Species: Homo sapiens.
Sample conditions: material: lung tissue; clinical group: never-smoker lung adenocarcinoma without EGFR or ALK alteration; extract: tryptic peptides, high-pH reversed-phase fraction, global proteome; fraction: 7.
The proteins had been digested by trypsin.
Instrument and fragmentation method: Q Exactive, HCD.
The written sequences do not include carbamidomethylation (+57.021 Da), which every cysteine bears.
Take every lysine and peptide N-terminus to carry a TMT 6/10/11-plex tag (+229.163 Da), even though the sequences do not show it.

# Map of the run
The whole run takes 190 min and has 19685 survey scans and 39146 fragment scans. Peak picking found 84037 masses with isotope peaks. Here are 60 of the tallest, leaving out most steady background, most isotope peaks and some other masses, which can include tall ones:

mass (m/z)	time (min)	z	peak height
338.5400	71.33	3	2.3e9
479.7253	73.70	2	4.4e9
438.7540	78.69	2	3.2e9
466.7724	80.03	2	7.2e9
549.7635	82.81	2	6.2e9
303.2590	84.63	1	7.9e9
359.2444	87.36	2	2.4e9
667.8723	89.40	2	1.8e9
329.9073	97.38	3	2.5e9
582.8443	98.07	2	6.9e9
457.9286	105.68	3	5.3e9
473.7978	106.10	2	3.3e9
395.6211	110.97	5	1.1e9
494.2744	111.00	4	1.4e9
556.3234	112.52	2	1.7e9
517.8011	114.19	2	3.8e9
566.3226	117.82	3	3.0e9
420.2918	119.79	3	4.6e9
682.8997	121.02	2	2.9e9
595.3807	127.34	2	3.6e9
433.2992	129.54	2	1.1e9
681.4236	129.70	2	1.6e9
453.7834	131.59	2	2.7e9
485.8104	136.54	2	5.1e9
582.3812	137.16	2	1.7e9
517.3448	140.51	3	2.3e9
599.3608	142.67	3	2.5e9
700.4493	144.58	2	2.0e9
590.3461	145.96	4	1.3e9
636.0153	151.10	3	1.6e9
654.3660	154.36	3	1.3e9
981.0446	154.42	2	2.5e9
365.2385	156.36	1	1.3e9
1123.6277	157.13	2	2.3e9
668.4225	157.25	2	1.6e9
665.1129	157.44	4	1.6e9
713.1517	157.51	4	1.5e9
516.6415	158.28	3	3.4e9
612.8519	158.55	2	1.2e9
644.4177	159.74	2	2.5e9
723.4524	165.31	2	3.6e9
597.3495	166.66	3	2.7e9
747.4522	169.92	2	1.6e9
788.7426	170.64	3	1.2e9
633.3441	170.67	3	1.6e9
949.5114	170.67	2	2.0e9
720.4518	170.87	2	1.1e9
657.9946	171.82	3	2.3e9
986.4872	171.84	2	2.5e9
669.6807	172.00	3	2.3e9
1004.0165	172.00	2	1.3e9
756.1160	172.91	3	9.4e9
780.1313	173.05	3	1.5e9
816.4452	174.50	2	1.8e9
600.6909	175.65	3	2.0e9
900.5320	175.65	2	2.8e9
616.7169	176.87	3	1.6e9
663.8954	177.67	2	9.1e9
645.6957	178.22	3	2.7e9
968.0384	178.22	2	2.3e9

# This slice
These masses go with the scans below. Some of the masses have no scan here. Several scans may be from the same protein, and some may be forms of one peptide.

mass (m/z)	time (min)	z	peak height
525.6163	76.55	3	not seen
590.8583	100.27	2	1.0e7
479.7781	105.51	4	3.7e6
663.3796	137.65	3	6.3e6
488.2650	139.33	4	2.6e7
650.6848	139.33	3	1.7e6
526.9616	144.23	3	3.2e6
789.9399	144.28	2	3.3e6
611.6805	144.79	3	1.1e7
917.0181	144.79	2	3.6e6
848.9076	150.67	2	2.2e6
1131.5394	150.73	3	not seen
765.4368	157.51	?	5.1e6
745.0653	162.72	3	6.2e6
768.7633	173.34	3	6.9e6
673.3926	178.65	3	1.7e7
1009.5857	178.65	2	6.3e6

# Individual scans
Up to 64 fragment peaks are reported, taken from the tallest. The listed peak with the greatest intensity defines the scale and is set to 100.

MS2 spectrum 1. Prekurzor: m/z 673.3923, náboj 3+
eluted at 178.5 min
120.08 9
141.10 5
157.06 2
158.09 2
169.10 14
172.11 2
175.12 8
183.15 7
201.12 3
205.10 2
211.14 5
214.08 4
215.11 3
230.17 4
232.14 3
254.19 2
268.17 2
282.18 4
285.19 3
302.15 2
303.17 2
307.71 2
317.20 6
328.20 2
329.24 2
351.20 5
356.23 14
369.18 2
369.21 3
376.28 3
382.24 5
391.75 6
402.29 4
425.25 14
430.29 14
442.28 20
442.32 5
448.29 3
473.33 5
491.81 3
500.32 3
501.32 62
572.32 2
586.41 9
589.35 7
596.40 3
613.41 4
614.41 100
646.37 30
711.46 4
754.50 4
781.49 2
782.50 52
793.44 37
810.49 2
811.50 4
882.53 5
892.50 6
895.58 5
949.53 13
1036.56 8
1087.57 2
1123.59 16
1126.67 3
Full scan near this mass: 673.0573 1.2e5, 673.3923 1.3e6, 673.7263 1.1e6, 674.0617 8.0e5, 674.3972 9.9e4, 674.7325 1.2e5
Peptide call: SIAIPAISSGVFGFPLGR
Confidence: confident, 99%
Other contenders: none
Source protein: Protein mono-ADP-ribosyltransferase PARP14 (PARP14, Q460N5)
Fragment ions:
y1	175.12
y2	232.14
y4	442.28
y5	589.35
y6	646.37
y7	793.44
y8	892.50
y9	949.53
y10	1036.56
y11	1123.59
b1	317.20
b2	430.29
b3	501.32
b4	614.41
b5	711.46
b6	782.50
b7	895.58
b10	1126.67
y1-NH3	158.09
y2-NH3	215.11
y3-NH3	328.20
y4-NH3	425.25
y5-NH3	572.32
b4-H2O	596.40
a2	402.29
a3	473.33
a4	586.41
a6	754.50
int PA-CO	141.10
int PA	169.10
int IP-CO	183.15
int IS	201.12
int FG	205.10
int IP	211.14
int PLG	268.17
int AIP	282.18
int GFP	302.15
int PAIS	369.21
imm. F	120.08
intact tag	230.17

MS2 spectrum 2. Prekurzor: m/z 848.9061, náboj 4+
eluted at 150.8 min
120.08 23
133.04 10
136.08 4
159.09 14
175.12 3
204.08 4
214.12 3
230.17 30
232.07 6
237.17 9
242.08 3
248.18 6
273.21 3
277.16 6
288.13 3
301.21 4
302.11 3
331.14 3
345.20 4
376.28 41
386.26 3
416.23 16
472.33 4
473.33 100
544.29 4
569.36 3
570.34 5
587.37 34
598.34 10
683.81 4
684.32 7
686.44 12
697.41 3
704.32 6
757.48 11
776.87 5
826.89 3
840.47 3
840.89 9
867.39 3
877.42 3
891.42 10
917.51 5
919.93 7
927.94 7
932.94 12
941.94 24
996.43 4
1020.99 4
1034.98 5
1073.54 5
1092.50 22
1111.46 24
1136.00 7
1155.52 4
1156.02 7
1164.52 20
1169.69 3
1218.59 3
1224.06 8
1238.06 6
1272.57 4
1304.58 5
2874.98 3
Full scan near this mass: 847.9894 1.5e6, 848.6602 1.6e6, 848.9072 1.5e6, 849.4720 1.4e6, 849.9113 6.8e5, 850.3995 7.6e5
Peptide call: ADQCYEDVRVSQTTWDSGFCAVNPK picked at isotope +1
Confidence: confident, 99%
Other contenders: none
Source protein: Coronin-1A (CORO1A, P31146)
Fragment ions:
y1	376.28
y2	473.33
y2++	237.17
y3	587.37
y4	686.44
y5	757.48
y6	917.51
b1	301.21
b2	416.23
b3	544.29
b4	704.32
b5	867.39
b6	996.43
b7	1111.46
b9++	683.81
b11++	776.87
b12++	840.89
b13++	891.42
b14++	941.94
b15++	1034.98
b16++	1092.50
b17++	1136.00
b18++	1164.52
b19++	1238.06
y3-H2O	569.36
y3-NH3	570.34
b14-H2O++	932.94
b18-H2O++	1155.52
b18-NH3++	1156.02
a1	273.21
int CA-CO	204.08
int VN	214.12
int CA	232.07
int TW	288.13
int WD	302.11
int CAV	331.14
imm. F	120.08
imm. C(cam)	133.04
imm. Y	136.08
imm. W	159.09
intact tag	230.17
b9++ iso1	684.32

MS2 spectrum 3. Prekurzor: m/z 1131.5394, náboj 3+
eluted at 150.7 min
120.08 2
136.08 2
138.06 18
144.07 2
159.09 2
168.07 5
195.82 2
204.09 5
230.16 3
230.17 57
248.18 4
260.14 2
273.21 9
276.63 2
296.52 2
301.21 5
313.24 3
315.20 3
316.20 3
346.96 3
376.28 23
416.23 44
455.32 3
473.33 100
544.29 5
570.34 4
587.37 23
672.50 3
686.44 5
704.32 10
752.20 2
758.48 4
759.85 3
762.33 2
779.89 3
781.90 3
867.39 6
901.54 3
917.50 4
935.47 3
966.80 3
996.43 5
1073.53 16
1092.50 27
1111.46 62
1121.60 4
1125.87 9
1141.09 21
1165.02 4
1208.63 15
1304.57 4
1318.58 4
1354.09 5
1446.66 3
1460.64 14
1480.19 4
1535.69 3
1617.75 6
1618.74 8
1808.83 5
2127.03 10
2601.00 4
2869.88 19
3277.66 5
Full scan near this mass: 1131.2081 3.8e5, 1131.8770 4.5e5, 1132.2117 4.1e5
Peptide call: ADQCYEDVRVSQTTWDSGFCAVNPK picked at isotope +1
Confidence: leaning, 65%
Other contenders: ADQCYEDVRVSQ[Deamidated]TTWDSGFCAVNPK, doubtful, 20%; other, doubtful, 15%
Source protein: Coronin-1A (CORO1A, P31146)
Fragment ions (top candidate):
y1	376.28
y2	473.33
y3	587.37
y4	686.44
y6	917.50
y8	1121.60
y9	1208.63
y18++	1141.09
b1	301.21
b2	416.23
b3	544.29
b4	704.32
b5	867.39
b6	996.43
b7	1111.46
b16++	1092.50
y2-H2O	455.32
y3-NH3	570.34
y23-NH3++	1480.19
b11-NH3	1535.69
a1	273.21
imm. F	120.08
imm. Y	136.08
imm. W	159.09
intact tag	230.17

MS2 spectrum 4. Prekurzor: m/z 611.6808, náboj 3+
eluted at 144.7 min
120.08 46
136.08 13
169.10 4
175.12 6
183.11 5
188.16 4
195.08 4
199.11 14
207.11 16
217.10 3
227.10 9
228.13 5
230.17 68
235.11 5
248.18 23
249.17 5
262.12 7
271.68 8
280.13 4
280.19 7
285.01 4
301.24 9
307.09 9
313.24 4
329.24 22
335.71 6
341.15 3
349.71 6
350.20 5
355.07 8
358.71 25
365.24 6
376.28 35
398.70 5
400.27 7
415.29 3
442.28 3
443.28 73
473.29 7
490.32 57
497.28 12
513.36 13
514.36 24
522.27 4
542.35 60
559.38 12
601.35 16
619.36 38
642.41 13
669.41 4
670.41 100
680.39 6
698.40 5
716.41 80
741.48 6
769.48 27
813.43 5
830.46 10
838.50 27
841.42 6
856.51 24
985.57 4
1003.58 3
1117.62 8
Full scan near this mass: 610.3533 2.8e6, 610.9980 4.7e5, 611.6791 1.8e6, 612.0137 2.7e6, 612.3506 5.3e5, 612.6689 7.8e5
Peptide call: VNVQVSFNPENK
Confidence: confident, 99%
Other contenders: none
Source protein: Protein mono-ADP-ribosyltransferase PARP14 (PARP14, Q460N5)
Fragment ions:
y1	376.28
y2	490.32
y3	619.36
y4	716.41
y4++	358.71
y5	830.46
b1	329.24
b2	443.28
b3	542.35
b4	670.41
b5	769.48
b6	856.51
b7	1003.58
b8	1117.62
y2-NH3	473.29
y3-H2O	601.35
y4-H2O	698.40
y4-H2O++	349.71
y4-NH3++	350.20
y5-NH3	813.43
b6-H2O	838.50
b7-H2O	985.57
a1	301.24
a2	415.29
a3	514.36
a4	642.41
a5	741.48
int PE-CO	199.11
int SF-CO	207.11
int SF-H2O	217.10
int PE	227.10
int VQ	228.13
int SF	235.11
int FN	262.12
int NPE	341.15
imm. F	120.08
intact tag	230.17

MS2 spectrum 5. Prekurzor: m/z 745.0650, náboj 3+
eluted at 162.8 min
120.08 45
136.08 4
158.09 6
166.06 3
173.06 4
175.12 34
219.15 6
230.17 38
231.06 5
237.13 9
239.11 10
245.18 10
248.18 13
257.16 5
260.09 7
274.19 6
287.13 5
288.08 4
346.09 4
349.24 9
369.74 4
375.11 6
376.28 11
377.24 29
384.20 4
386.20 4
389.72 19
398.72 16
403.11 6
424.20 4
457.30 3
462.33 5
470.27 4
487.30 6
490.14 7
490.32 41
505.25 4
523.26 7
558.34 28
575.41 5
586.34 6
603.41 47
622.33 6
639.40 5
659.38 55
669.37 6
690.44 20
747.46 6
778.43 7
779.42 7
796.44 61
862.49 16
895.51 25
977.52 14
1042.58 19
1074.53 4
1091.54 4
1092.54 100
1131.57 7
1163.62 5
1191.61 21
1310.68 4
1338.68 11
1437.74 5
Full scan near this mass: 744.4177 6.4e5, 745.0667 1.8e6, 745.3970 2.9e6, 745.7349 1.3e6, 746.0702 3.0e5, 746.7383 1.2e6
Peptide call: FLLSGDDDVFVHTANVVR
Confidence: confident, 99%
Other contenders: none
Source protein: Acetylgalactosaminyl-O-glycosyl-glycoprotein beta-1,3-N-acetylglucosaminyltransferase (B3GNT6, Q6ZMB0)
Fragment ions:
y1	175.12
y2	274.19
y4	487.30
y5	558.34
y6	659.38
y7	796.44
y7++	398.72
y8	895.51
y9	1042.58
b1	377.24
b2	490.32
b3	603.41
b4	690.44
b5	747.46
b6	862.49
b7	977.52
b8	1092.54
b9	1191.61
b10	1338.68
b11	1437.74
y1-NH3	158.09
y2-NH3	257.16
y4-NH3	470.27
y7-H2O	778.43
y7-NH3	779.42
y7-H2O++	389.72
b8-H2O	1074.53
a1	349.24
a2	462.33
a3	575.41
a9	1163.62
a10	1310.68
int GD	173.06
int DD	231.06
int VH	237.13
int HT	239.11
int SGD	260.09
int TAN	287.13
int GDD	288.08
int DDD	346.09
int SGDD	375.11
int FVH	384.20
int TANV	386.20
int GDDD	403.11
int HTAN	424.20
imm. F	120.08
intact tag	230.17

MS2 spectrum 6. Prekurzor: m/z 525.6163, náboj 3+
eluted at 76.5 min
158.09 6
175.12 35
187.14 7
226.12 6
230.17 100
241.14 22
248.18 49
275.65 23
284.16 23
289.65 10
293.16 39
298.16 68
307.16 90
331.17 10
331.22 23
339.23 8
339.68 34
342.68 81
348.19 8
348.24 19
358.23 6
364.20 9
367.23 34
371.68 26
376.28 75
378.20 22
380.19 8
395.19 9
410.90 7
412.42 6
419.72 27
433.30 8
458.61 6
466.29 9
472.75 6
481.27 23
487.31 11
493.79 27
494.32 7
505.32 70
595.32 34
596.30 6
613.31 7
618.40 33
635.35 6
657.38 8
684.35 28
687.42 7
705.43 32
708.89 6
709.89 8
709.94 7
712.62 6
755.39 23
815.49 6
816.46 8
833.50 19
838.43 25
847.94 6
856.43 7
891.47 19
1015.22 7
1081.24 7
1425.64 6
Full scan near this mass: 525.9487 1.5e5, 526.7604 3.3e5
Peptide call: HNNM[Oxidation]QSLEK
Confidence: confident, 99%
Other contenders: none
Source protein: Serine palmitoyltransferase 2 (SPTLC2, O15270)
Fragment ions:
y1	376.28
y2	505.32
y3	618.40
y4	705.43
y5	833.50
b1	367.23
b2	481.27
b2++	241.14
b3	595.32
b3++	298.16
b4++	371.68
y2-H2O	487.31
y4-H2O	687.42
y5-H2O	815.49
y5-NH3	816.46
y8-NH3++	596.30
b3-NH3++	289.65
a1	339.23
intact tag	230.17

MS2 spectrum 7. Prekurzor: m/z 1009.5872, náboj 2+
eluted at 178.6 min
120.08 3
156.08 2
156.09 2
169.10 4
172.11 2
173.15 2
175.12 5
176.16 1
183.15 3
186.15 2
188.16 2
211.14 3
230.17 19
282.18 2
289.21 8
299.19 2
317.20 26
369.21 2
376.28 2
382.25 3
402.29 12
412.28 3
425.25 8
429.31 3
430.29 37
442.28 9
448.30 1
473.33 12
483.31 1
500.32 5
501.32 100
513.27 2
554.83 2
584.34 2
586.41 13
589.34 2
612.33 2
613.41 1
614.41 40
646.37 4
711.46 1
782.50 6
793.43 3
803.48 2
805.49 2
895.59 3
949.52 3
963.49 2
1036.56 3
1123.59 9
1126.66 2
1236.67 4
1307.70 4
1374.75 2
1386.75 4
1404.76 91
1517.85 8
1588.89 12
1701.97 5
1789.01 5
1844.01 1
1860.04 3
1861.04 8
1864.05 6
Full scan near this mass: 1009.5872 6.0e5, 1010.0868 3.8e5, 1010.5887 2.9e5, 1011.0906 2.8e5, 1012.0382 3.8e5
The same neutral mass as scan 1, at another charge and at about the same time. The peaks in common include that scan's y1, y4, y5, y6, y7, y9, y10 and y11.
Peptide call: SIAIPAISSGVFGFPLGR
Confidence: confident, 99%
Other contenders: none
Source protein: Protein mono-ADP-ribosyltransferase PARP14 (PARP14, Q460N5)
Fragment ions:
y1	175.12
y4	442.28
y5	589.34
y6	646.37
y7	793.43
y9	949.52
y10	1036.56
y11	1123.59
y12	1236.67
y13	1307.70
y14	1404.76
y15	1517.85
y16	1588.89
y17	1701.97
b1	317.20
b2	430.29
b3	501.32
b4	614.41
b5	711.46
b6	782.50
b7	895.59
b10	1126.66
y4-NH3	425.25
y14-H2O	1386.75
b2-H2O	412.28
b3-H2O	483.31
a1	289.21
a2	402.29
a3	473.33
a4	586.41
int PA	169.10
int IP-CO	183.15
int IP	211.14
int AIP	282.18
int PAIS	369.21
int PAISSG	513.27
imm. F	120.08
intact tag	230.17

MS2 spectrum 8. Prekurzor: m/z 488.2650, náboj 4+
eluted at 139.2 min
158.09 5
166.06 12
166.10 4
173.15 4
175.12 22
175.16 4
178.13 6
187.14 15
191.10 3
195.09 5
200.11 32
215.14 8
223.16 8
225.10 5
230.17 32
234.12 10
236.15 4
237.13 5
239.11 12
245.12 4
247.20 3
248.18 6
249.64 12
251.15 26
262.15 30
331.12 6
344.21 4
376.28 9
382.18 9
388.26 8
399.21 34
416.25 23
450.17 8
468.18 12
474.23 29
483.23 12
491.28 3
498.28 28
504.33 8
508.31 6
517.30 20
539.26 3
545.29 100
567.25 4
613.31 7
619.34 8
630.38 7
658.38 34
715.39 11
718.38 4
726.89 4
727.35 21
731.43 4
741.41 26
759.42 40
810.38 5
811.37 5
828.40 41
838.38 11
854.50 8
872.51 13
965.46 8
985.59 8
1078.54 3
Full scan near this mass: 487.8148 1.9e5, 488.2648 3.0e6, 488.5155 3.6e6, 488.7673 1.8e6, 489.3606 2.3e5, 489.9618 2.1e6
Peptide call: WELTILHTNDVHSR
Confidence: confident, 99%
Other contenders: none
Source protein: 5'-nucleotidase (NT5E, P21589)
Fragment ions:
y1	175.12
y2	262.15
y3	399.21
y3++	200.11
y4	498.28
y4++	249.64
y5	613.31
y6	727.35
y7	828.40
y8	965.46
y8++	483.23
y9	1078.54
b1	416.25
b2	545.29
b3	658.38
b4	759.42
b5	872.51
b6	985.59
b10++	726.89
y1-NH3	158.09
y2-NH3	245.12
y3-NH3	382.18
y3-H2O++	191.10
y7-H2O	810.38
y7-NH3	811.37
y8-H2O++	474.23
b4-H2O	741.41
b5-H2O	854.50
a1	388.26
a2	517.30
a3	630.38
a4	731.43
int LT-CO	187.14
int LT	215.14
int LH-CO	223.16
int HS	225.10
int VH	237.13
int HT	239.11
int LH	251.15
int TND	331.12
int HTND	468.18
intact tag	230.17

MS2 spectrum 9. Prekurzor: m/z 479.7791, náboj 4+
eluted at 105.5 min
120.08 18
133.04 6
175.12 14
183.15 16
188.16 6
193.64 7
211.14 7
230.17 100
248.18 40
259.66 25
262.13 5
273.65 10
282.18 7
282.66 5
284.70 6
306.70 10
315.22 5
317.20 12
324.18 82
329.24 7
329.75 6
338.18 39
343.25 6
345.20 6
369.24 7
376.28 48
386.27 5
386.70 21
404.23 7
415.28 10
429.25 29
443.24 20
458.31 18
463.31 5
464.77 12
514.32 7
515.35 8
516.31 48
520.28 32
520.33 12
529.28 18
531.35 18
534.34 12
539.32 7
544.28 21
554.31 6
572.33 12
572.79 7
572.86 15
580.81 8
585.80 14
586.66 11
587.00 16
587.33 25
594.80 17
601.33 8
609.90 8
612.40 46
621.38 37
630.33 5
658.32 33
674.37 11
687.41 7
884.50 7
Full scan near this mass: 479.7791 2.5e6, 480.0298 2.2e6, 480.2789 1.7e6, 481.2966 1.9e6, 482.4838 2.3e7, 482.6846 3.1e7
Peptide call: RCEPIAMTVPRK
Confidence: confident, 99%
Other contenders: none
Source protein: Coronin-1A (CORO1A, P31146)
Fragment ions:
y1	376.28
y3++	315.22
y5++	415.28
y7++	516.31
y8++	572.86
y9++	621.38
b1	386.27
b1++	193.64
b2++	273.65
b3++	338.18
b4++	386.70
b5++	443.24
b7++	544.28
b8++	594.80
y2-NH3	515.35
y3-NH3	612.40
y3-NH3++	306.70
b2-NH3	529.28
b3-NH3	658.32
b8-H2O++	585.80
int PIA	282.18
imm. C(cam)	133.04
intact tag	230.17

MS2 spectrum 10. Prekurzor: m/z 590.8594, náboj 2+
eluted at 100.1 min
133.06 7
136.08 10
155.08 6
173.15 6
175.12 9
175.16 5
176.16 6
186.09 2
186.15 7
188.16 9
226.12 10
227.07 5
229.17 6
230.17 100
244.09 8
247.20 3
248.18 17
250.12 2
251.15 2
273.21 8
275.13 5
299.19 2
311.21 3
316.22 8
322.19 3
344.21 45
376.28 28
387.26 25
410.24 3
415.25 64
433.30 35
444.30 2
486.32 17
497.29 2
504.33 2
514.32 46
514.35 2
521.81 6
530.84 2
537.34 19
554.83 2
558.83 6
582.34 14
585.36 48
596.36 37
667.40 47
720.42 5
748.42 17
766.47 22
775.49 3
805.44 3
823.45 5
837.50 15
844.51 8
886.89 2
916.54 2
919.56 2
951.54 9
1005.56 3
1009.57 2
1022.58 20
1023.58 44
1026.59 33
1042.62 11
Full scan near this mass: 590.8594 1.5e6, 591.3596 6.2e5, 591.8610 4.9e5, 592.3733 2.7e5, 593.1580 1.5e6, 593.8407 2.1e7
Peptide call: NAVAYGK
Confidence: confident, 99%
Other contenders: none
Source protein: Protein mono-ADP-ribosyltransferase PARP14 (PARP14, Q460N5)
Fragment ions:
y1	376.28
y2	433.30
y3	596.36
y4	667.40
y5	766.47
y6	837.50
b1	344.21
b2	415.25
b3	514.32
b4	585.36
b5	748.42
b6	805.44
b3-NH3	497.29
a1	316.22
a2	387.26
a3	486.32
a5	720.42
precursor-NH3++	582.34
imm. Y	136.08
intact tag	230.17

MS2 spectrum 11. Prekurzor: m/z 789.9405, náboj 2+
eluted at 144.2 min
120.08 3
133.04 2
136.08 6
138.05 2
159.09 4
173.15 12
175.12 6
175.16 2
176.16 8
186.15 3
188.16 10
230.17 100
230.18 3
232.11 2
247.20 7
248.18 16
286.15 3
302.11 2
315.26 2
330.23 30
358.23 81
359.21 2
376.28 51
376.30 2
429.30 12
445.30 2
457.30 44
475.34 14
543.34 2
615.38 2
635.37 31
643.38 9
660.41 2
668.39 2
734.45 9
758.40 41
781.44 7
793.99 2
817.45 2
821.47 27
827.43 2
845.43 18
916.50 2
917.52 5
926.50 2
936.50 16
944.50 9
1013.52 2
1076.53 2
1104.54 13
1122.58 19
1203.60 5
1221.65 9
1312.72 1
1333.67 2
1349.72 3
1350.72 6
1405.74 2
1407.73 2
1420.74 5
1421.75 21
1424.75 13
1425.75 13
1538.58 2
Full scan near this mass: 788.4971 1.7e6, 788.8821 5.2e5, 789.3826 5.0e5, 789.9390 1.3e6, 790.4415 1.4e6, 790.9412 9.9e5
Peptide call: QVWDSVCVK
Confidence: confident, 99%
Other contenders: none
Source protein: Protein mono-ADP-ribosyltransferase PARP14 (PARP14, Q460N5)
Fragment ions:
y1	376.28
y2	475.34
y3	635.37
y4	734.45
y5	821.47
y6	936.50
y7	1122.58
y8	1221.65
b1	358.23
b2	457.30
b3	643.38
b4	758.40
b5	845.43
b6	944.50
b7	1104.54
b8	1203.60
y4-NH3++	359.21
b5-H2O	827.43
b6-H2O	926.50
a1	330.23
a2	429.30
a3	615.38
a6	916.50
a7	1076.53
int VW	286.15
int WD	302.11
imm. C(cam)	133.04
imm. W	159.09
intact tag	230.17

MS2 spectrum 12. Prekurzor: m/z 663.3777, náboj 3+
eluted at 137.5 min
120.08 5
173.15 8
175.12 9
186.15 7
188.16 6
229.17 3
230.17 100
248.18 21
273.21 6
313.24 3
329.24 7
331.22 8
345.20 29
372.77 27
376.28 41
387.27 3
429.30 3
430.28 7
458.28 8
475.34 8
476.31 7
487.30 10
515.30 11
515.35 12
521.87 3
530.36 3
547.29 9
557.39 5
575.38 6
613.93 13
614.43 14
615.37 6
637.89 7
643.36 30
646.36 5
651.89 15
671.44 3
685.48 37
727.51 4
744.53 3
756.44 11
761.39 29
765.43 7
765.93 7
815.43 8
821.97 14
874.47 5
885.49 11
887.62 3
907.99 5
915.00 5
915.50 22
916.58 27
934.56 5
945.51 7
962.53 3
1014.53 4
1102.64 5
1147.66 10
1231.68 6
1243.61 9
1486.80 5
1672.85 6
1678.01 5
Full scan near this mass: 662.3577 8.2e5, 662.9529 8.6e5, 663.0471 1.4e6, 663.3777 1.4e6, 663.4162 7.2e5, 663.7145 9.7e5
Peptide call: DLGQIEENDLVRK picked at isotope +1
Confidence: confident, 99%
Other contenders: none
Source protein: Disco-interacting protein 2 homolog B (DIP2B, Q9P265)
Fragment ions:
y1	376.28
y4	744.53
y4++	372.77
y5++	430.28
y6++	487.30
y7	1102.64
y8	1231.68
y11++	765.43
y12++	821.97
b1	345.20
b2	458.28
b3	515.30
b4	643.36
b5	756.44
b6	885.49
b7	1014.53
b9	1243.61
y2-NH3	515.35
y4-NH3	727.51
a4	615.37
intact tag	230.17
y11++ iso1	765.93

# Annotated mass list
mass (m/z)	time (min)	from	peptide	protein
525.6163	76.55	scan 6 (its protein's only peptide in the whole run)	HNNM[Oxidation]QSLEK	SPTLC2 (rests on one peptide)
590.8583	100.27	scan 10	NAVAYGK	PARP14
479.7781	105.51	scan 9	RCEPIAMTVPRK	CORO1A
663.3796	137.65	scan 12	DLGQIEENDLVRK picked at isotope +1	DIP2B
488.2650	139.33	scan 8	WELTILHTNDVHSR	NT5E
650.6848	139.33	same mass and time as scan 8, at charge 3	WELTILHTNDVHSR	NT5E
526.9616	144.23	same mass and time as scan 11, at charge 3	QVWDSVCVK	PARP14
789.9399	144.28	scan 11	QVWDSVCVK	PARP14
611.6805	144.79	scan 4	VNVQVSFNPENK	PARP14
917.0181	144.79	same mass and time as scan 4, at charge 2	VNVQVSFNPENK	PARP14
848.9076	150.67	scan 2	ADQCYEDVRVSQTTWDSGFCAVNPK picked at isotope +1	CORO1A
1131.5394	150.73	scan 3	ADQCYEDVRVSQTTWDSGFCAVNPK picked at isotope +1 (uncertain)	CORO1A
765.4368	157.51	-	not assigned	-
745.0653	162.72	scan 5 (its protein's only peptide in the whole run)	FLLSGDDDVFVHTANVVR	B3GNT6 (rests on one peptide)
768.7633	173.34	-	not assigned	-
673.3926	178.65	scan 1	SIAIPAISSGVFGFPLGR	PARP14
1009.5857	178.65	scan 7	SIAIPAISSGVFGFPLGR	PARP14

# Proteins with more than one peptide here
- Scans 1, 4, 7, 10 and 11: 4 peptides of Protein mono-ADP-ribosyltransferase PARP14 (PARP14, Q460N5). These scans cover residues 700-711, 733-741, 915-932 and 1705-1711 of its 1801 residues.
- Scans 2, 3 and 9: 2 peptides of Coronin-1A (CORO1A, P31146). These scans cover residues 21-45 and 344-355 of its 461 residues.